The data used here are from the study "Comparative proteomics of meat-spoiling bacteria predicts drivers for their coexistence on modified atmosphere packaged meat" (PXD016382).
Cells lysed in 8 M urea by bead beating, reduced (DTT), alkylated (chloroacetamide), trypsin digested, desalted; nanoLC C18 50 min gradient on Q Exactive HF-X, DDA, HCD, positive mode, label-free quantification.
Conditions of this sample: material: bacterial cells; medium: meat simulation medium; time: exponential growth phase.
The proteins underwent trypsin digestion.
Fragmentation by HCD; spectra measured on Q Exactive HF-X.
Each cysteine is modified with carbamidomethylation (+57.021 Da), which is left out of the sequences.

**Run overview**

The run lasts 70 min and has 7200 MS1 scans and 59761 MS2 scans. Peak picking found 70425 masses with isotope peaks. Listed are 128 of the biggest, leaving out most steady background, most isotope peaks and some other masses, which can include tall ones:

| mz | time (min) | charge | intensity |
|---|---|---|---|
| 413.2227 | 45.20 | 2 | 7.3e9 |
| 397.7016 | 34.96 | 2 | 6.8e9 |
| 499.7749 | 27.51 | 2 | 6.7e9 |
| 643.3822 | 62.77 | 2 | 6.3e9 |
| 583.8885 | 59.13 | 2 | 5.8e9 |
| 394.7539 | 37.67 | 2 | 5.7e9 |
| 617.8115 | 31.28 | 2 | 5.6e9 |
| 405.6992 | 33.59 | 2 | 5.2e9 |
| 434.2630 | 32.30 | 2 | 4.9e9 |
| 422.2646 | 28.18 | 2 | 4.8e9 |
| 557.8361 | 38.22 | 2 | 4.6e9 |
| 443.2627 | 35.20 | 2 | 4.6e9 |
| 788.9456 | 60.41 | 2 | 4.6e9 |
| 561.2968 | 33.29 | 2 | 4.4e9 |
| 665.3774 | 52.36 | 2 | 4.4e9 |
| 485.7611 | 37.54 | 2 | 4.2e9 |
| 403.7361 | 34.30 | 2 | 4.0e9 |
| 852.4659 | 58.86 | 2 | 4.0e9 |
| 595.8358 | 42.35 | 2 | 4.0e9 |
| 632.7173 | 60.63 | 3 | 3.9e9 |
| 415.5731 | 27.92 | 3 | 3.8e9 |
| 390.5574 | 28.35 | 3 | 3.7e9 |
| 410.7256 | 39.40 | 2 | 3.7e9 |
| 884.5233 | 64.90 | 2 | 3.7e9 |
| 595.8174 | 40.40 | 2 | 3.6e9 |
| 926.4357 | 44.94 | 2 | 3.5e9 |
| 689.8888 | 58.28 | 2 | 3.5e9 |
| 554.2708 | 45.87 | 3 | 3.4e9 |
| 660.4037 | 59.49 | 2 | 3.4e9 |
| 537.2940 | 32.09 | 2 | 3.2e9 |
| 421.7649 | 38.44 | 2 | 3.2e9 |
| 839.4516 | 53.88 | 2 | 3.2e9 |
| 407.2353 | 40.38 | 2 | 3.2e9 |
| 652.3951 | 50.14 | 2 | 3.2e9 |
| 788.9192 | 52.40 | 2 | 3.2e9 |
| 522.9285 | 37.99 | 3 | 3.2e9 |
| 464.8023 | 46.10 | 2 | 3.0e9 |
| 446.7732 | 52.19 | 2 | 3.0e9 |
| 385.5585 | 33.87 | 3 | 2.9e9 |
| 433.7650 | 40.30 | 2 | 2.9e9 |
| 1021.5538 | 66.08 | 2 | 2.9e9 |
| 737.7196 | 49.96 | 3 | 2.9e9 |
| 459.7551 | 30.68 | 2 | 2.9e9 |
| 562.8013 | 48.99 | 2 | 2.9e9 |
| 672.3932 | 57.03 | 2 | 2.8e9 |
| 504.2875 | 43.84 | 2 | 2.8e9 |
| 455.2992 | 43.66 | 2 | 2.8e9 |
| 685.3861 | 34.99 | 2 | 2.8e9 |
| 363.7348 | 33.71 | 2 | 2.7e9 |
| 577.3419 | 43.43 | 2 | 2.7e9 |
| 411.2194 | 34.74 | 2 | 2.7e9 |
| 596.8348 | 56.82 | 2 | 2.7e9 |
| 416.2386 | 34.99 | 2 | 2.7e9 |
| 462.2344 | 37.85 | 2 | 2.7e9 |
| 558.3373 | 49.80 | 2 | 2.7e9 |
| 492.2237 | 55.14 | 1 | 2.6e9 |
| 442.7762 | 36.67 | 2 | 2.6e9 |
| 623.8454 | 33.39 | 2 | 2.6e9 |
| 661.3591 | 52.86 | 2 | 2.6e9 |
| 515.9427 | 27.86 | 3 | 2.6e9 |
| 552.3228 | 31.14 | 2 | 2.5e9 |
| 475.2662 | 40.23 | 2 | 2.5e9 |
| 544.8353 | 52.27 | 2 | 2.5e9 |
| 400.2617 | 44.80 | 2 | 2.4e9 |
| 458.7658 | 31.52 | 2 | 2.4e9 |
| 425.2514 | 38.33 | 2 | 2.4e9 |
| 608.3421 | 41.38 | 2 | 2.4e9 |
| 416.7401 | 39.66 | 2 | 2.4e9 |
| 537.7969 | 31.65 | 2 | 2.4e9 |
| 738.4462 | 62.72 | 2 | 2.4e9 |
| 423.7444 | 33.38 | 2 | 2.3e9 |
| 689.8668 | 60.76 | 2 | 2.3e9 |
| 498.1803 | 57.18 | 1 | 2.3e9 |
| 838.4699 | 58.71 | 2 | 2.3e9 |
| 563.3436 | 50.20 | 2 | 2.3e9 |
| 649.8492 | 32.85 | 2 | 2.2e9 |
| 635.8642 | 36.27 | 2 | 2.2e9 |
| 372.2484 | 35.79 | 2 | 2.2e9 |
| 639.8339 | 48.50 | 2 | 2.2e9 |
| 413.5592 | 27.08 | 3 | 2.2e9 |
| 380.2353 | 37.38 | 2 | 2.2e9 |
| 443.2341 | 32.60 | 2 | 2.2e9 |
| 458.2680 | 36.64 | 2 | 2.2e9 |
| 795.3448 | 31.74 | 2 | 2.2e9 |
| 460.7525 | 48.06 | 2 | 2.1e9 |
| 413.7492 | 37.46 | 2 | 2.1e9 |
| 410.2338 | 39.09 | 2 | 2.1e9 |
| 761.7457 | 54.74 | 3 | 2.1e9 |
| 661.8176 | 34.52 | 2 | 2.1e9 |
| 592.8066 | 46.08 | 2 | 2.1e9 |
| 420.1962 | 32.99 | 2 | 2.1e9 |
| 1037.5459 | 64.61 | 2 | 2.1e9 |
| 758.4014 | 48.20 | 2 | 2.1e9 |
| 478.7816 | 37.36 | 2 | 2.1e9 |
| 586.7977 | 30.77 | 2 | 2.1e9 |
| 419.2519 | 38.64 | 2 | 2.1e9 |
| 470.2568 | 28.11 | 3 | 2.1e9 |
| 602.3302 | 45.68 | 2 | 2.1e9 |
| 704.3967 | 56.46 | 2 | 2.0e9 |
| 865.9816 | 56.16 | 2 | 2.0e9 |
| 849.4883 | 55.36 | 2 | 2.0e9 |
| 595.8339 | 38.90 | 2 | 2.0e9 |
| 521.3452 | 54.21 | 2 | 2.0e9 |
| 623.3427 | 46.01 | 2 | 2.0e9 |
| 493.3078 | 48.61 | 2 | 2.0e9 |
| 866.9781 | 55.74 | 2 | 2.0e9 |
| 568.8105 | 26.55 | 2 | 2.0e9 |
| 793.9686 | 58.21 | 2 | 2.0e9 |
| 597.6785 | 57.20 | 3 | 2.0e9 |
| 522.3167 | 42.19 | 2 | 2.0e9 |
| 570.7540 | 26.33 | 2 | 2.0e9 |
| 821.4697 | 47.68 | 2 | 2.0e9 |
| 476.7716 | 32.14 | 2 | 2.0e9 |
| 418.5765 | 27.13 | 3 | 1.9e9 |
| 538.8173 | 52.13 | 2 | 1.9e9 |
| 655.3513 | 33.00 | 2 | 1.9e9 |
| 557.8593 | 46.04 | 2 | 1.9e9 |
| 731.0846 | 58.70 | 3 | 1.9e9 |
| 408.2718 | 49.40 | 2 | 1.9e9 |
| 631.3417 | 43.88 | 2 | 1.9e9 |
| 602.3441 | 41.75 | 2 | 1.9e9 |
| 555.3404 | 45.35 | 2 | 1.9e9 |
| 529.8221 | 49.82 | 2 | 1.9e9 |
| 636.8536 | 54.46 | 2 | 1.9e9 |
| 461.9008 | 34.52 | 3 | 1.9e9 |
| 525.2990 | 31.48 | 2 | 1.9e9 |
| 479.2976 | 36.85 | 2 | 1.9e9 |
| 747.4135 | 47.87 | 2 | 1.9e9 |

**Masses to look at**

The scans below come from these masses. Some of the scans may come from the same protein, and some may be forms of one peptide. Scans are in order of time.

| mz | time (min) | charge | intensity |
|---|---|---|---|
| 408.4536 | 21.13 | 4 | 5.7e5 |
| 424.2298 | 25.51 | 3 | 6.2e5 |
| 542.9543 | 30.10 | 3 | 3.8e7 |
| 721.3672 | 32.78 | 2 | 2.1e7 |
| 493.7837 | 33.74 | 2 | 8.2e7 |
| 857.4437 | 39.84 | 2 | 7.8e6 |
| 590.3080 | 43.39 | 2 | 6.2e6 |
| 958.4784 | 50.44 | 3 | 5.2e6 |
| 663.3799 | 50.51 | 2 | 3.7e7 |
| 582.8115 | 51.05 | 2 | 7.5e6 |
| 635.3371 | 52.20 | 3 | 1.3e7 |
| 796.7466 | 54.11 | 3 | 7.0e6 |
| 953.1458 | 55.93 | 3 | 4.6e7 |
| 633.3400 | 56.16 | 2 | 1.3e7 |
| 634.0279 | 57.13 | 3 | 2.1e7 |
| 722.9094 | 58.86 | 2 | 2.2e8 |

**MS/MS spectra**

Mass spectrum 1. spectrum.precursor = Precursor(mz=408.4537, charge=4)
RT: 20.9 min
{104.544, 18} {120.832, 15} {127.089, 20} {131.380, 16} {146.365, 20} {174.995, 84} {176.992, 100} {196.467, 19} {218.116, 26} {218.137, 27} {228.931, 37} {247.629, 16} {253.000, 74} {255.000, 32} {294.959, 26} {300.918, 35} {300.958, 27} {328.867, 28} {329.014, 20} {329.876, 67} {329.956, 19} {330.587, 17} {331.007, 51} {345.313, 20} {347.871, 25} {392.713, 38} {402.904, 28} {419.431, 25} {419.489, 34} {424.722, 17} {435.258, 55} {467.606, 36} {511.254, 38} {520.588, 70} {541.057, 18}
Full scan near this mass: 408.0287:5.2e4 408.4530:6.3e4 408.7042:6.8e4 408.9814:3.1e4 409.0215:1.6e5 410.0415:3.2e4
Top candidate: no confident match

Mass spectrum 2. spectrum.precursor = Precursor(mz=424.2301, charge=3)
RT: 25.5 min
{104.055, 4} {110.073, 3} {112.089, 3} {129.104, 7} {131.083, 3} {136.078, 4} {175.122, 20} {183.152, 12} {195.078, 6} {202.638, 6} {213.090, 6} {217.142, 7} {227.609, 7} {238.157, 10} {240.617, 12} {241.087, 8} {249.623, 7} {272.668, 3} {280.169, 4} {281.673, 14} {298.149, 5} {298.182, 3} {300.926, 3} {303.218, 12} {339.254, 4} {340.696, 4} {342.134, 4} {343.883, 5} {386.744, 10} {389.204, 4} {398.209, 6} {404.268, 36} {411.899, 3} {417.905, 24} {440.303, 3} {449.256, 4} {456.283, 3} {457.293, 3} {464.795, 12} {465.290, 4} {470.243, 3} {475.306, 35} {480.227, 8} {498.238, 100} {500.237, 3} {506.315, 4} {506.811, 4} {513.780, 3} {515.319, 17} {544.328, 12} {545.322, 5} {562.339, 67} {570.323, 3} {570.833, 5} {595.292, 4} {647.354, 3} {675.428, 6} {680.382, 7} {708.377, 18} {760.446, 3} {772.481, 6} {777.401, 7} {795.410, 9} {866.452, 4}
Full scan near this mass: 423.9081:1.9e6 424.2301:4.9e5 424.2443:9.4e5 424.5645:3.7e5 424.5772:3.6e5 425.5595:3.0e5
Top candidate: MIEHLNTEKR [high]
Peak annotations:
{104.055, 4}(M immonium) {110.073, 3}(H immonium) {112.089, 3}(R-NH3 immonium) {129.104, 7}(n/a) {131.083, 3}(n/a) {136.078, 4}(n/a) {175.122, 20}(y1) {183.152, 12}(n/a) {195.078, 6}(n/a) {202.638, 6}(n/a) {213.090, 6}(n/a) {217.142, 7}(a2) {227.609, 7}(n/a) {238.157, 10}(n/a) {240.617, 12}(n/a) {241.087, 8}(n/a) {249.623, 7}(n/a) {272.668, 3}(n/a) {280.169, 4}(n/a) {281.673, 14}(n/a) {298.149, 5}(n/a) {298.182, 3}(n/a) {300.926, 3}(n/a) {303.218, 12}(y2) {339.254, 4}(n/a) {340.696, 4}(n/a) {342.134, 4}(n/a) {343.883, 5}(n/a) {386.744, 10}(n/a) {389.204, 4}(n/a) {398.209, 6}(n/a) {404.268, 36}(n/a) {411.899, 3}(n/a) {417.905, 24}(n/a) {440.303, 3}(n/a) {449.256, 4}(y7^2+) {456.283, 3}(n/a) {457.293, 3}(n/a) {464.795, 12}(n/a) {465.290, 4}(n/a) {470.243, 3}(n/a) {475.306, 35}(n/a) {480.227, 8}(n/a) {498.238, 100}(n/a) {500.237, 3}(n/a) {506.315, 4}(n/a) {506.811, 4}(n/a) {513.780, 3}(y8^2+) {515.319, 17}(n/a) {544.328, 12}(n/a) {545.322, 5}(n/a) {562.339, 67}(n/a) {570.323, 3}(y9^2+) {570.833, 5}(n/a) {595.292, 4}(n/a) {647.354, 3}(y5) {675.428, 6}(n/a) {680.382, 7}(n/a) {708.377, 18}(n/a) {760.446, 3}(y6) {772.481, 6}(n/a) {777.401, 7}(n/a) {795.410, 9}(n/a) {866.452, 4}(n/a)

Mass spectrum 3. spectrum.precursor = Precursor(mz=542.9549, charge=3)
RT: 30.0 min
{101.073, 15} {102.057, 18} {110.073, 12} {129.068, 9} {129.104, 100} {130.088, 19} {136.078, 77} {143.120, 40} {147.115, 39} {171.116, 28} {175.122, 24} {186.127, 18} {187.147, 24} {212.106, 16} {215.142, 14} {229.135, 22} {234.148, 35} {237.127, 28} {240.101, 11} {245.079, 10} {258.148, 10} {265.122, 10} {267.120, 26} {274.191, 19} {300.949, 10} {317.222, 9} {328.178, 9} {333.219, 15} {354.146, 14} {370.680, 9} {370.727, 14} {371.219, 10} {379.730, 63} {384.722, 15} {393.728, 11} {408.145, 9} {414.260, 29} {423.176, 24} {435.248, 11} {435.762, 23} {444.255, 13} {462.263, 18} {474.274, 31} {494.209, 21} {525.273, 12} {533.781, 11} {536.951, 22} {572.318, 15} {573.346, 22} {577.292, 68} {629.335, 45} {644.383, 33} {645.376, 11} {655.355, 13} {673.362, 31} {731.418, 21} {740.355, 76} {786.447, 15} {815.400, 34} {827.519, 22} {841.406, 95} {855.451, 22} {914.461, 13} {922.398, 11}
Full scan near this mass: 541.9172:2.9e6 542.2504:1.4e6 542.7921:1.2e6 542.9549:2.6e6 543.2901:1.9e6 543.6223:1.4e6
Top candidate: GKKEETLTYDEVSK [very high]
Peak annotations:
{101.073, 15}(n/a) {102.057, 18}(E immonium) {110.073, 12}(n/a) {129.068, 9}(n/a) {129.104, 100}(y1-H2O) {130.088, 19}(y1-NH3) {136.078, 77}(Y immonium) {143.120, 40}(n/a) {147.115, 39}(y1) {171.116, 28}(n/a) {175.122, 24}(n/a) {186.127, 18}(b2) {187.147, 24}(n/a) {212.106, 16}(n/a) {215.142, 14}(n/a) {229.135, 22}(n/a) {234.148, 35}(y2) {237.127, 28}(n/a) {240.101, 11}(n/a) {245.079, 10}(n/a) {258.148, 10}(n/a) {265.122, 10}(n/a) {267.120, 26}(n/a) {274.191, 19}(n/a) {300.949, 10}(n/a) {317.222, 9}(n/a) {328.178, 9}(b6-H2O^2+) {333.219, 15}(y3) {354.146, 14}(n/a) {370.680, 9}(y6^2+) {370.727, 14}(n/a) {371.219, 10}(n/a) {379.730, 63}(n/a) {384.722, 15}(b7-H2O^2+) {393.728, 11}(b7^2+) {408.145, 9}(int. YDE) {414.260, 29}(n/a) {423.176, 24}(n/a) {435.248, 11}(b8-H2O^2+) {435.762, 23}(n/a) {444.255, 13}(b8^2+) {462.263, 18}(y4) {474.274, 31}(n/a) {494.209, 21}(n/a) {525.273, 12}(n/a) {533.781, 11}(n/a) {536.951, 22}(prec-H2O^3+) {572.318, 15}(b5) {573.346, 22}(n/a) {577.292, 68}(y5) {629.335, 45}(n/a) {644.383, 33}(n/a) {645.376, 11}(n/a) {655.355, 13}(b6-H2O) {673.362, 31}(b6) {731.418, 21}(n/a) {740.355, 76}(y6) {786.447, 15}(b7) {815.400, 34}(n/a) {827.519, 22}(n/a) {841.406, 95}(y7) {855.451, 22}(n/a) {914.461, 13}(n/a) {922.398, 11}(n/a)

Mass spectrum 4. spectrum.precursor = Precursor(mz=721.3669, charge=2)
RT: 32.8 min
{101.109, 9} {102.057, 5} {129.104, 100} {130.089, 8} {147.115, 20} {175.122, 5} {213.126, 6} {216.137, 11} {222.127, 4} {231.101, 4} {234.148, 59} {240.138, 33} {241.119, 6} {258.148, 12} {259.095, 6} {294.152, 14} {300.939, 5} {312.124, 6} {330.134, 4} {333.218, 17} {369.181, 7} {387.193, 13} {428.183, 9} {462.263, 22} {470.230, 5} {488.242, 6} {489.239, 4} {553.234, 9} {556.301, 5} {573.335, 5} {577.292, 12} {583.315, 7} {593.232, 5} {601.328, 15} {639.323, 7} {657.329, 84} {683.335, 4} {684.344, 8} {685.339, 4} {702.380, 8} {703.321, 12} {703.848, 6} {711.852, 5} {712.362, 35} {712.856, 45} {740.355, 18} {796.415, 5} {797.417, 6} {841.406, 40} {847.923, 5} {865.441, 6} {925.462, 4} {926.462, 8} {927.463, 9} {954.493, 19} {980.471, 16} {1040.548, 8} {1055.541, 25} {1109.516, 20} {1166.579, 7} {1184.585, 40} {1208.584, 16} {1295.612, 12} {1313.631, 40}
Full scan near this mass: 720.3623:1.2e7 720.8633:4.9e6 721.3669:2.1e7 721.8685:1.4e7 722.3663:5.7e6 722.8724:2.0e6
Relative to scan 3, the neutral mass is about 185.12 Da lighter. Shared peaks include that scan's y1, y2, y3, y4, y5, y6 and y7. Moved by the same mass: scan 3's b5 to 387.193 (b3 here), b6 to 488.242 (b4 here), b7 to 601.328 (b5 here).
Top candidate: KEETLTYDEVSK [very high]
Peak annotations:
{101.109, 9}(a1) {102.057, 5}(E immonium) {129.104, 100}(y1-H2O) {130.089, 8}(y1-NH3) {147.115, 20}(y1) {175.122, 5}(n/a) {213.126, 6}(n/a) {216.137, 11}(y2-H2O) {222.127, 4}(n/a) {231.101, 4}(int. ET) {234.148, 59}(y2) {240.138, 33}(b2-H2O) {241.119, 6}(b2-NH3) {258.148, 12}(b2) {259.095, 6}(int. EE) {294.152, 14}(n/a) {300.939, 5}(n/a) {312.124, 6}(n/a) {330.134, 4}(n/a) {333.218, 17}(y3) {369.181, 7}(b3-H2O) {387.193, 13}(b3) {428.183, 9}(n/a) {462.263, 22}(y4) {470.230, 5}(b4-H2O) {488.242, 6}(b4) {489.239, 4}(n/a) {553.234, 9}(n/a) {556.301, 5}(n/a) {573.335, 5}(a5) {577.292, 12}(y5) {583.315, 7}(b5-H2O) {593.232, 5}(n/a) {601.328, 15}(b5) {639.323, 7}(n/a) {657.329, 84}(n/a) {683.335, 4}(n/a) {684.344, 8}(n/a) {685.339, 4}(n/a) {702.380, 8}(b6) {703.321, 12}(n/a) {703.848, 6}(n/a) {711.852, 5}(n/a) {712.362, 35}(prec-H2O^2+) {712.856, 45}(prec-NH3^2+) {740.355, 18}(y6) {796.415, 5}(n/a) {797.417, 6}(n/a) {841.406, 40}(y7) {847.923, 5}(n/a) {865.441, 6}(b7) {925.462, 4}(n/a) {926.462, 8}(n/a) {927.463, 9}(n/a) {954.493, 19}(y8) {980.471, 16}(b8) {1040.548, 8}(n/a) {1055.541, 25}(y9) {1109.516, 20}(b9) {1166.579, 7}(y10-H2O) {1184.585, 40}(y10) {1208.584, 16}(b10) {1295.612, 12}(b11) {1313.631, 40}(y11)

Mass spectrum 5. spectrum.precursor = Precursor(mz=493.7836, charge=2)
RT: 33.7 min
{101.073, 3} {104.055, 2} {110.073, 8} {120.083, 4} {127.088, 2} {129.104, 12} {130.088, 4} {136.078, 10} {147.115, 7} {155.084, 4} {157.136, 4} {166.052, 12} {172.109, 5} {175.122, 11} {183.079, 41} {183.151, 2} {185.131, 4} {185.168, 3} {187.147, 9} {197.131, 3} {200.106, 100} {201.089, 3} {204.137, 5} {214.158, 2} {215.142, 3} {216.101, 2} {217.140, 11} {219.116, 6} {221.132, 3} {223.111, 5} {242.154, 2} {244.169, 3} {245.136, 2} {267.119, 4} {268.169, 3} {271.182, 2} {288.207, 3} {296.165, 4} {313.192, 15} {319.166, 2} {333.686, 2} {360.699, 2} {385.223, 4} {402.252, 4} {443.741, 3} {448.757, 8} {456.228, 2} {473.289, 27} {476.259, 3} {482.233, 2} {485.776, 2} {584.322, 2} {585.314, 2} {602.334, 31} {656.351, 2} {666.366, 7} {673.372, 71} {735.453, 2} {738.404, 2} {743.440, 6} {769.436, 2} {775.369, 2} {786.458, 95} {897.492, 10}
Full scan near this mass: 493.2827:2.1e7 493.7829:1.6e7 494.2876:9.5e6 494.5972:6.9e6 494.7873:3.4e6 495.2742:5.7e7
Top candidate: AQLAEANLR picked at isotope +1 [very high]
Peak annotations:
{101.073, 3}(Q immonium) {104.055, 2}(n/a) {110.073, 8}(n/a) {120.083, 4}(n/a) {127.088, 2}(n/a) {129.104, 12}(n/a) {130.088, 4}(n/a) {136.078, 10}(n/a) {147.115, 7}(n/a) {155.084, 4}(n/a) {157.136, 4}(int. LA-CO) {166.052, 12}(n/a) {172.109, 5}(a2) {175.122, 11}(y1) {183.079, 41}(b2-NH3) {183.151, 2}(n/a) {185.131, 4}(int. LA) {185.168, 3}(n/a) {187.147, 9}(n/a) {197.131, 3}(n/a) {200.106, 100}(b2) {201.089, 3}(int. AE) {204.137, 5}(n/a) {214.158, 2}(int. QL-CO) {215.142, 3}(n/a) {216.101, 2}(n/a) {217.140, 11}(n/a) {219.116, 6}(n/a) {221.132, 3}(n/a) {223.111, 5}(n/a) {242.154, 2}(int. QL) {244.169, 3}(n/a) {245.136, 2}(n/a) {267.119, 4}(n/a) {268.169, 3}(n/a) {271.182, 2}(y2-NH3) {288.207, 3}(y2) {296.165, 4}(b3-NH3) {313.192, 15}(b3) {319.166, 2}(n/a) {333.686, 2}(n/a) {360.699, 2}(n/a) {385.223, 4}(y3-NH3) {402.252, 4}(y3) {443.741, 3}(n/a) {448.757, 8}(y8-H2O^2+) {456.228, 2}(n/a) {473.289, 27}(y4) {476.259, 3}(n/a) {482.233, 2}(n/a) {485.776, 2}(n/a) {584.322, 2}(y5-H2O) {585.314, 2}(n/a) {602.334, 31}(y5) {656.351, 2}(y6-NH3) {666.366, 7}(n/a) {673.372, 71}(y6) {735.453, 2}(n/a) {738.404, 2}(n/a) {743.440, 6}(n/a) {769.436, 2}(y7-NH3) {775.369, 2}(n/a) {786.458, 95}(y7) {897.492, 10}(y8-NH3)

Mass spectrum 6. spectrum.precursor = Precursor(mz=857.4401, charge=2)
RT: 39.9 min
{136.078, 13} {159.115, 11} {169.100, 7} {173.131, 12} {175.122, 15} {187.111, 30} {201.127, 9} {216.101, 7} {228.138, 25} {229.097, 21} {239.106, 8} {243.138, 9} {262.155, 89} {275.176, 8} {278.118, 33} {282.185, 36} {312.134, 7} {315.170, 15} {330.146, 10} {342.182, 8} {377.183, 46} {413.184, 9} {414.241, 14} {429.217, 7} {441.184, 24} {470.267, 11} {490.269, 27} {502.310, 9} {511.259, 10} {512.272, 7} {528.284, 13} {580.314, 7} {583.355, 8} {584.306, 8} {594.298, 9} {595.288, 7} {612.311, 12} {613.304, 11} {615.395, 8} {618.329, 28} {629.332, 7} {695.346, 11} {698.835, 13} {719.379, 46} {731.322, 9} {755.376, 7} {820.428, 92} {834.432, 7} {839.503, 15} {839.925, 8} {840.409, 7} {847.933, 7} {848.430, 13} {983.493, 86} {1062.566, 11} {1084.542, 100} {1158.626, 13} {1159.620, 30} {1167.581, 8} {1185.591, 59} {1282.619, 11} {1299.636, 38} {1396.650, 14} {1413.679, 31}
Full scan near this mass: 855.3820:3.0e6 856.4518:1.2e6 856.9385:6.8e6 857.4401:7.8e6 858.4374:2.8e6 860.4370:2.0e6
Top candidate: VSINNTTYTTQIDSR picked at isotope +1 [very high]
Peak annotations:
{136.078, 13}(Y immonium) {159.115, 11}(a2) {169.100, 7}(b2-H2O) {173.131, 12}(int. SI-CO) {175.122, 15}(y1) {187.111, 30}(b2) {201.127, 9}(int. SI) {216.101, 7}(int. NT) {228.138, 25}(int. IN) {229.097, 21}(int. NN) {239.106, 8}(n/a) {243.138, 9}(n/a) {262.155, 89}(y2) {275.176, 8}(n/a) {278.118, 33}(n/a) {282.185, 36}(b3-H2O) {312.134, 7}(int. NNT-H2O) {315.170, 15}(int. SIN) {330.146, 10}(int. NNT) {342.182, 8}(int. INN) {377.183, 46}(y3) {413.184, 9}(n/a) {414.241, 14}(b4) {429.217, 7}(int. SINN) {441.184, 24}(n/a) {470.267, 11}(n/a) {490.269, 27}(y4) {502.310, 9}(n/a) {511.259, 10}(b5-NH3) {512.272, 7}(n/a) {528.284, 13}(b5) {580.314, 7}(n/a) {583.355, 8}(n/a) {584.306, 8}(n/a) {594.298, 9}(n/a) {595.288, 7}(n/a) {612.311, 12}(b6-NH3) {613.304, 11}(n/a) {615.395, 8}(n/a) {618.329, 28}(y5) {629.332, 7}(b6) {695.346, 11}(n/a) {698.835, 13}(y12-NH3^2+) {719.379, 46}(y6) {731.322, 9}(n/a) {755.376, 7}(y13-NH3^2+) {820.428, 92}(y7) {834.432, 7}(n/a) {839.503, 15}(n/a) {839.925, 8}(n/a) {840.409, 7}(n/a) {847.933, 7}(prec-H2O^2+) {848.430, 13}(prec-NH3^2+) {983.493, 86}(y8) {1062.566, 11}(n/a) {1084.542, 100}(y9) {1158.626, 13}(n/a) {1159.620, 30}(n/a) {1167.581, 8}(y10-H2O) {1185.591, 59}(y10) {1282.619, 11}(y11-NH3) {1299.636, 38}(y11) {1396.650, 14}(y12-NH3) {1413.679, 31}(y12)

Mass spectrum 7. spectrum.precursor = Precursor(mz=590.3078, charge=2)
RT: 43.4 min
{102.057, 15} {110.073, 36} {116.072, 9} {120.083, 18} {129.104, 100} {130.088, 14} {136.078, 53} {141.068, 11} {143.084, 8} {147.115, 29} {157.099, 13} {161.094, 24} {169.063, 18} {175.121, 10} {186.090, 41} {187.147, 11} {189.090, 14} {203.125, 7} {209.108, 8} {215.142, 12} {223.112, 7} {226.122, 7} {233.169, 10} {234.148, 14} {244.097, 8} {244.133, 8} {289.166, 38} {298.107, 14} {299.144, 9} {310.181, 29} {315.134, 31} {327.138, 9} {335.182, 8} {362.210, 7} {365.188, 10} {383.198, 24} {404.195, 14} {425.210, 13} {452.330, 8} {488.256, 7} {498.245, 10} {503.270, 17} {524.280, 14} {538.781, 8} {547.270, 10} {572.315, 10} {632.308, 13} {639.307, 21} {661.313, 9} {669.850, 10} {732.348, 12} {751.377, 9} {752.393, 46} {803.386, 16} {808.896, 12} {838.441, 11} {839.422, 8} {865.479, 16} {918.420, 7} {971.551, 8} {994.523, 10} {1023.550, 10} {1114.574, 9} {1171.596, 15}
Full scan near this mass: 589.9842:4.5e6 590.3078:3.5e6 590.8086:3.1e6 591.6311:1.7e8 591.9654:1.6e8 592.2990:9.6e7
Top candidate: ANEIIDVDYK [very high]
Peak annotations:
{102.057, 15}(E immonium) {110.073, 36}(n/a) {116.072, 9}(n/a) {120.083, 18}(n/a) {129.104, 100}(y1-H2O) {130.088, 14}(y1-NH3) {136.078, 53}(Y immonium) {141.068, 11}(n/a) {143.084, 8}(n/a) {147.115, 29}(y1) {157.099, 13}(n/a) {161.094, 24}(n/a) {169.063, 18}(b2-NH3) {175.121, 10}(n/a) {186.090, 41}(b2) {187.147, 11}(n/a) {189.090, 14}(n/a) {203.125, 7}(n/a) {209.108, 8}(n/a) {215.142, 12}(n/a) {223.112, 7}(n/a) {226.122, 7}(n/a) {233.169, 10}(n/a) {234.148, 14}(n/a) {244.097, 8}(n/a) {244.133, 8}(n/a) {289.166, 38}(n/a) {298.107, 14}(b3-NH3) {299.144, 9}(n/a) {310.181, 29}(y2) {315.134, 31}(b3) {327.138, 9}(n/a) {335.182, 8}(n/a) {362.210, 7}(n/a) {365.188, 10}(n/a) {383.198, 24}(n/a) {404.195, 14}(n/a) {425.210, 13}(y3) {452.330, 8}(n/a) {488.256, 7}(n/a) {498.245, 10}(n/a) {503.270, 17}(n/a) {524.280, 14}(y4) {538.781, 8}(n/a) {547.270, 10}(n/a) {572.315, 10}(n/a) {632.308, 13}(n/a) {639.307, 21}(y5) {661.313, 9}(n/a) {669.850, 10}(n/a) {732.348, 12}(n/a) {751.377, 9}(n/a) {752.393, 46}(y6) {803.386, 16}(n/a) {808.896, 12}(n/a) {838.441, 11}(n/a) {839.422, 8}(n/a) {865.479, 16}(y7) {918.420, 7}(n/a) {971.551, 8}(n/a) {994.523, 10}(y8) {1023.550, 10}(n/a) {1114.574, 9}(n/a) {1171.596, 15}(n/a)

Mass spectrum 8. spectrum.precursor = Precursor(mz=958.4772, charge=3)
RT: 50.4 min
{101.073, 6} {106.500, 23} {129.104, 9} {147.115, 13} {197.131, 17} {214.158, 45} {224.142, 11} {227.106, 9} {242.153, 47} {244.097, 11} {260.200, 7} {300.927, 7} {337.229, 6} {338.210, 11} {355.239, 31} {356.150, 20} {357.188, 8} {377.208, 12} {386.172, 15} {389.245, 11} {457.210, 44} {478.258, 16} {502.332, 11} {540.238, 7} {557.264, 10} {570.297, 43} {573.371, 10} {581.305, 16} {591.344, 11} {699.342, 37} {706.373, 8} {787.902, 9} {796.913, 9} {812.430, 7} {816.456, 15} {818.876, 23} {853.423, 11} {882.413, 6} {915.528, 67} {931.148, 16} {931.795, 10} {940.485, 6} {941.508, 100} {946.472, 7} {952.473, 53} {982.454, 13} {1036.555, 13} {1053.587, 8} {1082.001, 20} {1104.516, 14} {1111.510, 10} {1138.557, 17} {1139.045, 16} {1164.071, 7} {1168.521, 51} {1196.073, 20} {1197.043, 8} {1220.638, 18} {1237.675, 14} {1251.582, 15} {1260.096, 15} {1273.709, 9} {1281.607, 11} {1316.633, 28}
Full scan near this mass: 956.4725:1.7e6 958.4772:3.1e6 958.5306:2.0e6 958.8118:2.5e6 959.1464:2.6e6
Top candidate: QLLQDLGREPSPEEIGEEM(+15.99)DLTTEK [very high]
Peak annotations:
{101.073, 6}(a1) {106.500, 23}(n/a) {129.104, 9}(y1-H2O) {147.115, 13}(y1) {197.131, 17}(n/a) {214.158, 45}(a2) {224.142, 11}(b2-H2O) {227.106, 9}(int. EP) {242.153, 47}(b2) {244.097, 11}(int. QD) {260.200, 7}(n/a) {300.927, 7}(n/a) {337.229, 6}(b3-H2O) {338.210, 11}(b3-NH3) {355.239, 31}(b3) {356.150, 20}(int. PEE) {357.188, 8}(n/a) {377.208, 12}(y3) {386.172, 15}(n/a) {389.245, 11}(n/a) {457.210, 44}(n/a) {478.258, 16}(y4) {502.332, 11}(n/a) {540.238, 7}(int. PSPEE) {557.264, 10}(n/a) {570.297, 43}(n/a) {573.371, 10}(n/a) {581.305, 16}(b5-NH3) {591.344, 11}(y5) {699.342, 37}(n/a) {706.373, 8}(y6) {787.902, 9}(b14-H2O^2+) {796.913, 9}(b14^2+) {812.430, 7}(n/a) {816.456, 15}(n/a) {818.876, 23}(y14^2+) {853.423, 11}(n/a) {882.413, 6}(n/a) {915.528, 67}(n/a) {931.148, 16}(n/a) {931.795, 10}(n/a) {940.485, 6}(n/a) {941.508, 100}(n/a) {946.472, 7}(n/a) {952.473, 53}(prec-H2O^3+) {982.454, 13}(y8) {1036.555, 13}(b9-NH3) {1053.587, 8}(b9) {1082.001, 20}(y19^2+) {1104.516, 14}(y10-CH4SO) {1111.510, 10}(n/a) {1138.557, 17}(y20^2+) {1139.045, 16}(n/a) {1164.071, 7}(y21-CH4SO^2+) {1168.521, 51}(y10) {1196.073, 20}(y21^2+) {1197.043, 8}(n/a) {1220.638, 18}(b11-NH3) {1237.675, 14}(b11) {1251.582, 15}(y22-NH3^2+) {1260.096, 15}(y22^2+) {1273.709, 9}(n/a) {1281.607, 11}(y11) {1316.633, 28}(y23^2+)

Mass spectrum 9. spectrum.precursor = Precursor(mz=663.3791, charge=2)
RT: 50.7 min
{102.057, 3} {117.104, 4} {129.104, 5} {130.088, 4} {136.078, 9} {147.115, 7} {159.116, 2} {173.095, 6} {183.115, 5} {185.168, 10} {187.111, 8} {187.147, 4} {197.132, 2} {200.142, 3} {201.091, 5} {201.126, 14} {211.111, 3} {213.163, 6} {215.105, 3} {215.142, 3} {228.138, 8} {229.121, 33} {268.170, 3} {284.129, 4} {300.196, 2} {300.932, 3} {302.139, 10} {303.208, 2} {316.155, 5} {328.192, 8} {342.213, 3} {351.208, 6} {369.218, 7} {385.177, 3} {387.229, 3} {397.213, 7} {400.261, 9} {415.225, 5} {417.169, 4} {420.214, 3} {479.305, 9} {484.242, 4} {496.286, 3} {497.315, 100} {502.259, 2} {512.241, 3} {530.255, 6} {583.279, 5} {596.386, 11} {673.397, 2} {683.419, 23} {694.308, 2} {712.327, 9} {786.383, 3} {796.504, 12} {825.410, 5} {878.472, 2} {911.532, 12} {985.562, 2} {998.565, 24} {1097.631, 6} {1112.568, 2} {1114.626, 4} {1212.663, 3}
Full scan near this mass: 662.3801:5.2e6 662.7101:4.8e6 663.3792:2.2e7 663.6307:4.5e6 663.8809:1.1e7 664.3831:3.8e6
Top candidate: LDVSDLSVPPGVK [very high]
Peak annotations:
{102.057, 3}(n/a) {117.104, 4}(n/a) {129.104, 5}(y1-H2O) {130.088, 4}(y1-NH3) {136.078, 9}(n/a) {147.115, 7}(y1) {159.116, 2}(int. VS-CO) {173.095, 6}(n/a) {183.115, 5}(n/a) {185.168, 10}(n/a) {187.111, 8}(int. VS) {187.147, 4}(n/a) {197.132, 2}(int. VP) {200.142, 3}(n/a) {201.091, 5}(n/a) {201.126, 14}(a2) {211.111, 3}(b2-H2O) {213.163, 6}(n/a) {215.105, 3}(int. DV) {215.142, 3}(n/a) {228.138, 8}(n/a) {229.121, 33}(b2) {268.170, 3}(n/a) {284.129, 4}(int. DVS-H2O) {300.196, 2}(a3) {300.932, 3}(n/a) {302.139, 10}(int. DVS) {303.208, 2}(y3) {316.155, 5}(int. SDL) {328.192, 8}(b3) {342.213, 3}(y7^2+) {351.208, 6}(int. VPPG) {369.218, 7}(n/a) {385.177, 3}(n/a) {387.229, 3}(a4) {397.213, 7}(b4-H2O) {400.261, 9}(y4) {415.225, 5}(b4) {417.169, 4}(int. DVSD) {420.214, 3}(n/a) {479.305, 9}(n/a) {484.242, 4}(n/a) {496.286, 3}(n/a) {497.315, 100}(y5) {502.259, 2}(a5) {512.241, 3}(b5-H2O) {530.255, 6}(b5) {583.279, 5}(n/a) {596.386, 11}(y6) {673.397, 2}(n/a) {683.419, 23}(y7) {694.308, 2}(n/a) {712.327, 9}(n/a) {786.383, 3}(n/a) {796.504, 12}(y8) {825.410, 5}(n/a) {878.472, 2}(n/a) {911.532, 12}(y9) {985.562, 2}(n/a) {998.565, 24}(y10) {1097.631, 6}(y11) {1112.568, 2}(n/a) {1114.626, 4}(n/a) {1212.663, 3}(y12)

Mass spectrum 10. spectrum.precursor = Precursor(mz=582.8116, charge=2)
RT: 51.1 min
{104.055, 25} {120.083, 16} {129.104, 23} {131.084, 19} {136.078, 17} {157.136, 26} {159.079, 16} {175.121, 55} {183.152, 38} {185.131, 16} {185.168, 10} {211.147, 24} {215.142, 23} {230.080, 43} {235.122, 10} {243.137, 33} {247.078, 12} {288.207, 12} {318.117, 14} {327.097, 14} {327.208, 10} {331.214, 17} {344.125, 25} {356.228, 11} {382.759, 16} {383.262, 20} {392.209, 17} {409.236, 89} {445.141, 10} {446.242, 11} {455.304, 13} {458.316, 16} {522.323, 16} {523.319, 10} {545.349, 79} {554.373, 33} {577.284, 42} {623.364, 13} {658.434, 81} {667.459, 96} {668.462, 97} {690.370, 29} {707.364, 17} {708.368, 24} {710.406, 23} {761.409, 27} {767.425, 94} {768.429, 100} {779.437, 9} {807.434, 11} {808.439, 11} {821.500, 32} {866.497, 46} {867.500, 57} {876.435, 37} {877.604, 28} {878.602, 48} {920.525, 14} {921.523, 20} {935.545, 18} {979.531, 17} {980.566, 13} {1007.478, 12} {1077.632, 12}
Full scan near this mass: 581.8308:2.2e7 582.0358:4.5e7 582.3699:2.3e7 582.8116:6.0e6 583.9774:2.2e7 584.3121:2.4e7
Top candidate: DNNYLSAVIR [very high]
Peak annotations:
{104.055, 25}(n/a) {120.083, 16}(n/a) {129.104, 23}(n/a) {131.084, 19}(n/a) {136.078, 17}(Y immonium) {157.136, 26}(n/a) {159.079, 16}(n/a) {175.121, 55}(y1) {183.152, 38}(n/a) {185.131, 16}(n/a) {185.168, 10}(n/a) {211.147, 24}(n/a) {215.142, 23}(n/a) {230.080, 43}(b2) {235.122, 10}(n/a) {243.137, 33}(n/a) {247.078, 12}(n/a) {288.207, 12}(y2) {318.117, 14}(n/a) {327.097, 14}(b3-NH3) {327.208, 10}(n/a) {331.214, 17}(n/a) {344.125, 25}(b3) {356.228, 11}(n/a) {382.759, 16}(n/a) {383.262, 20}(n/a) {392.209, 17}(n/a) {409.236, 89}(n/a) {445.141, 10}(n/a) {446.242, 11}(n/a) {455.304, 13}(n/a) {458.316, 16}(y4) {522.323, 16}(n/a) {523.319, 10}(n/a) {545.349, 79}(y5) {554.373, 33}(n/a) {577.284, 42}(n/a) {623.364, 13}(n/a) {658.434, 81}(y6) {667.459, 96}(n/a) {668.462, 97}(n/a) {690.370, 29}(n/a) {707.364, 17}(n/a) {708.368, 24}(n/a) {710.406, 23}(n/a) {761.409, 27}(n/a) {767.425, 94}(n/a) {768.429, 100}(n/a) {779.437, 9}(n/a) {807.434, 11}(n/a) {808.439, 11}(n/a) {821.500, 32}(y7) {866.497, 46}(n/a) {867.500, 57}(n/a) {876.435, 37}(n/a) {877.604, 28}(n/a) {878.602, 48}(n/a) {920.525, 14}(n/a) {921.523, 20}(n/a) {935.545, 18}(y8) {979.531, 17}(n/a) {980.566, 13}(n/a) {1007.478, 12}(n/a) {1077.632, 12}(n/a)
Probable second peptide in the scan: KNLVVLPIVGSTIPHR (3+, m/z 581.70): y3 409.236, b4 455.304, y4 522.323, b5 554.373, b6 667.459, y6 710.406, y7 767.425, y8 866.497, b8 877.604

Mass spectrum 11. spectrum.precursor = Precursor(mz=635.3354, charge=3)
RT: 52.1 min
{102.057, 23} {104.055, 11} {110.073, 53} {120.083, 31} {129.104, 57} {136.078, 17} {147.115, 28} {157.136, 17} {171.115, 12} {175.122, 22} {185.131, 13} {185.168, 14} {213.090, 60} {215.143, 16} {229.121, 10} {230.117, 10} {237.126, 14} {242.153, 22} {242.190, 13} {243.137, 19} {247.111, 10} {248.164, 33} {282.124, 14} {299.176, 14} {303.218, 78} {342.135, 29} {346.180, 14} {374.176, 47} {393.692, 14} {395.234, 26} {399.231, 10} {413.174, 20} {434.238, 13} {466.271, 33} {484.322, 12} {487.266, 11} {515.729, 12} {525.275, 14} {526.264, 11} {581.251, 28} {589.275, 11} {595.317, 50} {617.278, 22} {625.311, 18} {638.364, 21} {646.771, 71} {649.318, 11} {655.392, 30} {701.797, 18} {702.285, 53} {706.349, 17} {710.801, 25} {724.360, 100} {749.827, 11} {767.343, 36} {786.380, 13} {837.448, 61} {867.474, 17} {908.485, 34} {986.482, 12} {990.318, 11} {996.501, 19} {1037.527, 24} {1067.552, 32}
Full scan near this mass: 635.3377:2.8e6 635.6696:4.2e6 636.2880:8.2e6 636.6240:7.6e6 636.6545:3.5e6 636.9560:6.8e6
Top candidate: LKELGNPDEALEEAFTK [very high]
Peak annotations:
{102.057, 23}(E immonium) {104.055, 11}(n/a) {110.073, 53}(n/a) {120.083, 31}(F immonium) {129.104, 57}(y1-H2O) {136.078, 17}(n/a) {147.115, 28}(y1) {157.136, 17}(n/a) {171.115, 12}(n/a) {175.122, 22}(n/a) {185.131, 13}(n/a) {185.168, 14}(n/a) {213.090, 60}(n/a) {215.143, 16}(n/a) {229.121, 10}(n/a) {230.117, 10}(n/a) {237.126, 14}(n/a) {242.153, 22}(n/a) {242.190, 13}(b2) {243.137, 19}(n/a) {247.111, 10}(n/a) {248.164, 33}(y2) {282.124, 14}(n/a) {299.176, 14}(n/a) {303.218, 78}(n/a) {342.135, 29}(int. PDE) {346.180, 14}(n/a) {374.176, 47}(n/a) {393.692, 14}(n/a) {395.234, 26}(y3) {399.231, 10}(n/a) {413.174, 20}(int. PDEA) {434.238, 13}(b8^2+) {466.271, 33}(y4) {484.322, 12}(b4) {487.266, 11}(n/a) {515.729, 12}(n/a) {525.275, 14}(b10-H2O^2+) {526.264, 11}(n/a) {581.251, 28}(n/a) {589.275, 11}(n/a) {595.317, 50}(y5) {617.278, 22}(n/a) {625.311, 18}(y11^2+) {638.364, 21}(b6-NH3) {646.771, 71}(n/a) {649.318, 11}(n/a) {655.392, 30}(b6) {701.797, 18}(n/a) {702.285, 53}(n/a) {706.349, 17}(y6-H2O) {710.801, 25}(n/a) {724.360, 100}(y6) {749.827, 11}(n/a) {767.343, 36}(n/a) {786.380, 13}(n/a) {837.448, 61}(y7) {867.474, 17}(b8) {908.485, 34}(y8) {986.482, 12}(n/a) {990.318, 11}(n/a) {996.501, 19}(n/a) {1037.527, 24}(y9) {1067.552, 32}(b10)

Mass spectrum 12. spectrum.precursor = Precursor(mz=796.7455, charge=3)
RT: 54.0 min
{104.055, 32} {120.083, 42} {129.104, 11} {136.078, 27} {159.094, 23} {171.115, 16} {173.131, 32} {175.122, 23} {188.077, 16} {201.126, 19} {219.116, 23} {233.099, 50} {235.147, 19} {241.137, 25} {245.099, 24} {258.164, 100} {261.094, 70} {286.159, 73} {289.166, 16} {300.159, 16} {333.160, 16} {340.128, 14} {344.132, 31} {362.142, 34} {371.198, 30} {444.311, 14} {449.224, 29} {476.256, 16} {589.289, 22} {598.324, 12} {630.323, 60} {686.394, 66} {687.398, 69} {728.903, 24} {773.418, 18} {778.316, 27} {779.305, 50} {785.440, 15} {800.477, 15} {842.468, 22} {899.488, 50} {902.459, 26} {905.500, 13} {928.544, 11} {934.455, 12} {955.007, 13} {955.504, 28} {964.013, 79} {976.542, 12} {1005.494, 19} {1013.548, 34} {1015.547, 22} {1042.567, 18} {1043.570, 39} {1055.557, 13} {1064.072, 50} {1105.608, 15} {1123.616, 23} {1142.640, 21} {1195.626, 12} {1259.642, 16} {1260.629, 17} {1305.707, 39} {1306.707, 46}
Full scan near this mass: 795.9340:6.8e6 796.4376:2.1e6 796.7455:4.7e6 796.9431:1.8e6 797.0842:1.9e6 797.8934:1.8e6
Top candidate: none found

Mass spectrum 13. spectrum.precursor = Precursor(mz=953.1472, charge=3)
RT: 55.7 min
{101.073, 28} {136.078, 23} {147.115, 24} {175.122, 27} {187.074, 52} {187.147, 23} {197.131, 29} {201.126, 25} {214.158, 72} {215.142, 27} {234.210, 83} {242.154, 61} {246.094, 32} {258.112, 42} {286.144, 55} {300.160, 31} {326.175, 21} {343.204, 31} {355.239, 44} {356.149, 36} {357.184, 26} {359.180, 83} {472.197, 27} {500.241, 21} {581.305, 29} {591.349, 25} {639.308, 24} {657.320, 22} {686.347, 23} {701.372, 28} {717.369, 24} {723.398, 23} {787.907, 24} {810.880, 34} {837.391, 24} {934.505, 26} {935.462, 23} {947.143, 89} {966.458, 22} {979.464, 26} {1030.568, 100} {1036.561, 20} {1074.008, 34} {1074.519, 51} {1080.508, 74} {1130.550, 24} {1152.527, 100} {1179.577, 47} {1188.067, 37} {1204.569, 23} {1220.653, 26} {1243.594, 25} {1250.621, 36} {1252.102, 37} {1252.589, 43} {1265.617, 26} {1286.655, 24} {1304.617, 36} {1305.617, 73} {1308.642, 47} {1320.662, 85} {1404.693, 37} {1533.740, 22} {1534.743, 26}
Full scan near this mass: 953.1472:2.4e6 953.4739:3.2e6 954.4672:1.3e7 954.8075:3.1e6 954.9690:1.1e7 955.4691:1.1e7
Relative to scan 8, this peptide measures about 15.99 Da lighter. Recurring here: that scan's b2, b3, y1 and y5. Moved by the same mass, divided by the ion's charge: scan 8's y8 to 966.458, y10 to 1152.527, y11 to 1265.617, y14^2+ to 810.880, y19^2+ to 1074.008.
Top candidate: QLLQDLGREPSPEEIGEEMDLTTEK [high]
Peak annotations:
{101.073, 28}(a1) {136.078, 23}(n/a) {147.115, 24}(y1) {175.122, 27}(n/a) {187.074, 52}(n/a) {187.147, 23}(n/a) {197.131, 29}(n/a) {201.126, 25}(n/a) {214.158, 72}(a2) {215.142, 27}(n/a) {234.210, 83}(n/a) {242.154, 61}(b2) {246.094, 32}(n/a) {258.112, 42}(n/a) {286.144, 55}(int. DLG) {300.160, 31}(int. EIG) {326.175, 21}(n/a) {343.204, 31}(n/a) {355.239, 44}(b3) {356.149, 36}(int. PEE) {357.184, 26}(int. LQD) {359.180, 83}(n/a) {472.197, 27}(n/a) {500.241, 21}(n/a) {581.305, 29}(b5-NH3) {591.349, 25}(y5) {639.308, 24}(n/a) {657.320, 22}(n/a) {686.347, 23}(n/a) {701.372, 28}(n/a) {717.369, 24}(n/a) {723.398, 23}(n/a) {787.907, 24}(b14-H2O^2+) {810.880, 34}(y14^2+) {837.391, 24}(n/a) {934.505, 26}(n/a) {935.462, 23}(n/a) {947.143, 89}(prec-H2O^3+) {966.458, 22}(y8) {979.464, 26}(n/a) {1030.568, 100}(n/a) {1036.561, 20}(b9-NH3) {1074.008, 34}(y19^2+) {1074.519, 51}(y19^2+ 13C) {1080.508, 74}(n/a) {1130.550, 24}(y20^2+) {1152.527, 100}(y10) {1179.577, 47}(n/a) {1188.067, 37}(y21^2+) {1204.569, 23}(n/a) {1220.653, 26}(b11-NH3) {1243.594, 25}(y22-NH3^2+) {1250.621, 36}(n/a) {1252.102, 37}(y22^2+) {1252.589, 43}(n/a) {1265.617, 26}(y11) {1286.655, 24}(n/a) {1304.617, 36}(n/a) {1305.617, 73}(n/a) {1308.642, 47}(y23^2+) {1320.662, 85}(n/a) {1404.693, 37}(n/a) {1533.740, 22}(n/a) {1534.743, 26}(n/a)

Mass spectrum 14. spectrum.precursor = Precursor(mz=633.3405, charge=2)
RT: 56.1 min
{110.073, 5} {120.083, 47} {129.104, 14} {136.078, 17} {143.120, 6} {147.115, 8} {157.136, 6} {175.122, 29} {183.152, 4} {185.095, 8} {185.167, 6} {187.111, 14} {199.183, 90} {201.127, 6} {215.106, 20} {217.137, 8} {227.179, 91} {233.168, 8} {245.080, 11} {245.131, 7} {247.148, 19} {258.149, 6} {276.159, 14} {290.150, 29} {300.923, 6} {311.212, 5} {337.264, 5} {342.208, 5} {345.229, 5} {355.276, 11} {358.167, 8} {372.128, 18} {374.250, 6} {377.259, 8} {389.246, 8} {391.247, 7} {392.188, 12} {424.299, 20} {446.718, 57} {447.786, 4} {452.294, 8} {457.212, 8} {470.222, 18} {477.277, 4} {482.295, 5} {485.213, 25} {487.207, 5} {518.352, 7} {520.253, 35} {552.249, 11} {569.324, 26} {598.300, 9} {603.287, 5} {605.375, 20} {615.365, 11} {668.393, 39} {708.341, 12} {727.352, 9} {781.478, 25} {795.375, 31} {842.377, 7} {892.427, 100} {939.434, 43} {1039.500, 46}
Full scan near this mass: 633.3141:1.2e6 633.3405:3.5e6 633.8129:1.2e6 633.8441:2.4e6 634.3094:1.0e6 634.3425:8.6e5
Top candidate: IIFPSGVFDDR [very high]
Peak annotations:
{110.073, 5}(n/a) {120.083, 47}(F immonium) {129.104, 14}(n/a) {136.078, 17}(n/a) {143.120, 6}(n/a) {147.115, 8}(n/a) {157.136, 6}(n/a) {175.122, 29}(y1) {183.152, 4}(n/a) {185.095, 8}(int. PS) {185.167, 6}(n/a) {187.111, 14}(n/a) {199.183, 90}(a2) {201.127, 6}(n/a) {215.106, 20}(n/a) {217.137, 8}(int. FP-CO) {227.179, 91}(b2) {233.168, 8}(n/a) {245.080, 11}(n/a) {245.131, 7}(int. FP) {247.148, 19}(int. VF) {258.149, 6}(n/a) {276.159, 14}(n/a) {290.150, 29}(y2) {300.923, 6}(n/a) {311.212, 5}(n/a) {337.264, 5}(n/a) {342.208, 5}(n/a) {345.229, 5}(n/a) {355.276, 11}(n/a) {358.167, 8}(n/a) {372.128, 18}(n/a) {374.250, 6}(b3) {377.259, 8}(n/a) {389.246, 8}(n/a) {391.247, 7}(n/a) {392.188, 12}(n/a) {424.299, 20}(n/a) {446.718, 57}(y8^2+) {447.786, 4}(n/a) {452.294, 8}(n/a) {457.212, 8}(n/a) {470.222, 18}(n/a) {477.277, 4}(n/a) {482.295, 5}(n/a) {485.213, 25}(n/a) {487.207, 5}(n/a) {518.352, 7}(n/a) {520.253, 35}(y9^2+) {552.249, 11}(y4) {569.324, 26}(n/a) {598.300, 9}(n/a) {603.287, 5}(int. PSGVFD) {605.375, 20}(n/a) {615.365, 11}(n/a) {668.393, 39}(n/a) {708.341, 12}(y6) {727.352, 9}(n/a) {781.478, 25}(n/a) {795.375, 31}(y7) {842.377, 7}(n/a) {892.427, 100}(y8) {939.434, 43}(n/a) {1039.500, 46}(y9)

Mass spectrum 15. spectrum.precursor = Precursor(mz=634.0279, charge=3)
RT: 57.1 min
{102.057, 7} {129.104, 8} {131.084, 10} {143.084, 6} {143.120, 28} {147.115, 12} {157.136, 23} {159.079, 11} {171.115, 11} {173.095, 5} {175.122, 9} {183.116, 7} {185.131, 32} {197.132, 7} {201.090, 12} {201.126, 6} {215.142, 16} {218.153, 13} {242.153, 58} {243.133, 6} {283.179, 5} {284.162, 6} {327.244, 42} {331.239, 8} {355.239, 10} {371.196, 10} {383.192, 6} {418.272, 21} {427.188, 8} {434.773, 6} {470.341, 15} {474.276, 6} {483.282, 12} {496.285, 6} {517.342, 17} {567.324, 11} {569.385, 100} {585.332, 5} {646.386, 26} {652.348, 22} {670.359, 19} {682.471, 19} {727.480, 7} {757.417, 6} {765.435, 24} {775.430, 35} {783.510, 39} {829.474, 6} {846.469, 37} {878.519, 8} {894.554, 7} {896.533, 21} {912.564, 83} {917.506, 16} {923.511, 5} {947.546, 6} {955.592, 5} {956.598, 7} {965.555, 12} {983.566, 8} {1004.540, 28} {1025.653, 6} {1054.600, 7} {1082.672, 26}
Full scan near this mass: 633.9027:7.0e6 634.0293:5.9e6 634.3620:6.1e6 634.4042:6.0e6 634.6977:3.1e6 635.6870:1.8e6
Top candidate: EIGRVDLLSAAEEVSLAK [very high]
Peak annotations:
{102.057, 7}(a1) {129.104, 8}(y1-H2O) {131.084, 10}(n/a) {143.084, 6}(n/a) {143.120, 28}(n/a) {147.115, 12}(y1) {157.136, 23}(n/a) {159.079, 11}(n/a) {171.115, 11}(n/a) {173.095, 5}(n/a) {175.122, 9}(n/a) {183.116, 7}(n/a) {185.131, 32}(n/a) {197.132, 7}(n/a) {201.090, 12}(n/a) {201.126, 6}(y2-NH3) {215.142, 16}(a2) {218.153, 13}(y2) {242.153, 58}(n/a) {243.133, 6}(n/a) {283.179, 5}(n/a) {284.162, 6}(n/a) {327.244, 42}(n/a) {331.239, 8}(y3) {355.239, 10}(n/a) {371.196, 10}(n/a) {383.192, 6}(n/a) {418.272, 21}(y4) {427.188, 8}(n/a) {434.773, 6}(n/a) {470.341, 15}(n/a) {474.276, 6}(n/a) {483.282, 12}(b9-H2O^2+) {496.285, 6}(n/a) {517.342, 17}(y5) {567.324, 11}(n/a) {569.385, 100}(n/a) {585.332, 5}(n/a) {646.386, 26}(y6) {652.348, 22}(b6-H2O) {670.359, 19}(b6) {682.471, 19}(n/a) {727.480, 7}(n/a) {757.417, 6}(y7-H2O) {765.435, 24}(b7-H2O) {775.430, 35}(y7) {783.510, 39}(n/a) {829.474, 6}(y16^2+) {846.469, 37}(y8) {878.519, 8}(b8-H2O) {894.554, 7}(n/a) {896.533, 21}(b8) {912.564, 83}(n/a) {917.506, 16}(y9) {923.511, 5}(n/a) {947.546, 6}(n/a) {955.592, 5}(n/a) {956.598, 7}(n/a) {965.555, 12}(b9-H2O) {983.566, 8}(b9) {1004.540, 28}(y10) {1025.653, 6}(n/a) {1054.600, 7}(b10) {1082.672, 26}(n/a)
Probable second peptide in the scan: LAGIETIPAIIR (2+, m/z 633.90): y1 175.122, b2 185.131, b3 242.153, b4 355.239, y5 569.385, b6 585.332, y6 682.471, y8 912.564, y9 1025.653, y10 1082.672

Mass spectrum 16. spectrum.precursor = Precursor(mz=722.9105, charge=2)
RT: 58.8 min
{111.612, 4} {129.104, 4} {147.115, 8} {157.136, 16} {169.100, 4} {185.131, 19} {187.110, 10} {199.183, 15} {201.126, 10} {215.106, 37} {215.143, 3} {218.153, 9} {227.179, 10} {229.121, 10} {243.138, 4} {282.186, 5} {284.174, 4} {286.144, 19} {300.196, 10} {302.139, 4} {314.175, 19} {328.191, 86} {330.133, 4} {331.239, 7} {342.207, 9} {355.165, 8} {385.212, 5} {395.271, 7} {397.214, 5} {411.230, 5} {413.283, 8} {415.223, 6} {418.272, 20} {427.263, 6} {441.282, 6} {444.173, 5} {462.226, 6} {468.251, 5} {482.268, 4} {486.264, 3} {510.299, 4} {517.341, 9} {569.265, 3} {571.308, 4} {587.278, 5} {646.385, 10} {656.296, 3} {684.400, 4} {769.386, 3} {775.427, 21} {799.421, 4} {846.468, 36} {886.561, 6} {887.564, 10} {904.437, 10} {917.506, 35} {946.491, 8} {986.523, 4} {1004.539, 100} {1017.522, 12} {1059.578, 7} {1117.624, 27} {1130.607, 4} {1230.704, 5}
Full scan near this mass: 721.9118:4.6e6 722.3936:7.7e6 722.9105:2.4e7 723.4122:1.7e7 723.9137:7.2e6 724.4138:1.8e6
Against scan 15, the neutral mass is about 455.26 Da lighter. The peaks in common include scan 15's y3, y4, y5, y6, y7, y8, y9 and y10. Moved by the same mass: that scan's b6 to 215.106 (b2 here).
Top candidate: VDLLSAAEEVSLAK [very high]
Peak annotations:
{111.612, 4}(n/a) {129.104, 4}(y1-H2O) {147.115, 8}(y1) {157.136, 16}(int. LA-CO) {169.100, 4}(n/a) {185.131, 19}(int. LA) {187.110, 10}(a2) {199.183, 15}(int. LL-CO) {201.126, 10}(y2-NH3) {215.106, 37}(b2) {215.143, 3}(n/a) {218.153, 9}(y2) {227.179, 10}(int. LL) {229.121, 10}(int. DL) {243.138, 4}(n/a) {282.186, 5}(n/a) {284.174, 4}(n/a) {286.144, 19}(n/a) {300.196, 10}(a3) {302.139, 4}(n/a) {314.175, 19}(n/a) {328.191, 86}(b3) {330.133, 4}(int. AEE) {331.239, 7}(y3) {342.207, 9}(int. DLL) {355.165, 8}(n/a) {385.212, 5}(n/a) {395.271, 7}(n/a) {397.214, 5}(n/a) {411.230, 5}(n/a) {413.283, 8}(n/a) {415.223, 6}(y8-NH3^2+) {418.272, 20}(y4) {427.263, 6}(n/a) {441.282, 6}(n/a) {444.173, 5}(n/a) {462.226, 6}(n/a) {468.251, 5}(n/a) {482.268, 4}(n/a) {486.264, 3}(n/a) {510.299, 4}(b5-H2O) {517.341, 9}(y5) {569.265, 3}(n/a) {571.308, 4}(n/a) {587.278, 5}(n/a) {646.385, 10}(y6) {656.296, 3}(n/a) {684.400, 4}(n/a) {769.386, 3}(n/a) {775.427, 21}(y7) {799.421, 4}(n/a) {846.468, 36}(y8) {886.561, 6}(n/a) {887.564, 10}(n/a) {904.437, 10}(n/a) {917.506, 35}(y9) {946.491, 8}(n/a) {986.523, 4}(y10-H2O) {1004.539, 100}(y10) {1017.522, 12}(n/a) {1059.578, 7}(n/a) {1117.624, 27}(y11) {1130.607, 4}(n/a) {1230.704, 5}(y12)
Probable second peptide in the scan: GDLVLFDLGVMHK (2+, m/z 722.40): y2 284.174, b3 286.144, b4 385.212, y5 571.308, y6 684.400, y7 799.421, y8 946.491, y9 1059.578

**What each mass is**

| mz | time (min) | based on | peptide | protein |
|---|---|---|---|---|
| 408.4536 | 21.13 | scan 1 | unassigned | - |
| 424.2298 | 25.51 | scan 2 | MIEHLNTEKR | murQ |
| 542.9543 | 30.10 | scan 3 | GKKEETLTYDEVSK | sigA |
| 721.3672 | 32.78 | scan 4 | KEETLTYDEVSK | sigA |
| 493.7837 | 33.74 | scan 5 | AQLAEANLR picked at isotope +1 | sigA |
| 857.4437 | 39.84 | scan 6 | VSINNTTYTTQIDSR picked at isotope +1 | DUF853 domain-containing protein (A0A291BUX7) |
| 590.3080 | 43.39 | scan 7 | ANEIIDVDYK | DUF853 domain-containing protein (A0A291BUX7) |
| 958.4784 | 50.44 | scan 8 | QLLQDLGREPSPEEIGEEM(+15.99)DLTTEK | sigA |
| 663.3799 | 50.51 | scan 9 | LDVSDLSVPPGVK | sigA |
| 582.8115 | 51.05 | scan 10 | DNNYLSAVIR | DUF853 domain-containing protein (A0A291BUX7) |
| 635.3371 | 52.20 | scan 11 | LKELGNPDEALEEAFTK | DUF853 domain-containing protein (A0A291BUX7) |
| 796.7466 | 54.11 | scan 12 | unassigned | - |
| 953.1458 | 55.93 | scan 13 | QLLQDLGREPSPEEIGEEMDLTTEK | sigA |
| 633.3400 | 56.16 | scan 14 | IIFPSGVFDDR | DUF853 domain-containing protein (A0A291BUX7) |
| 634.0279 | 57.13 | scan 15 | EIGRVDLLSAAEEVSLAK | sigA |
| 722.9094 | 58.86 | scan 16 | VDLLSAAEEVSLAK | sigA |

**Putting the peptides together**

- Scans 3, 4, 5, 8, 9, 13, 15 and 16: 7 peptides of RNA polymerase sigma factor SigA (sigA, A0A1D2LHL7). These scans cover residues 23-36, 76-88, 99-116, 127-135 and 219-243 of its 362 residues.
- Scans 6, 7, 10, 11 and 14: 5 peptides of DUF853 domain-containing protein (CNY62_00580, A0A291BUX7). These scans cover residues 251-267, 474-484, 537-551, 562-571 and 824-833 of its 1723 residues.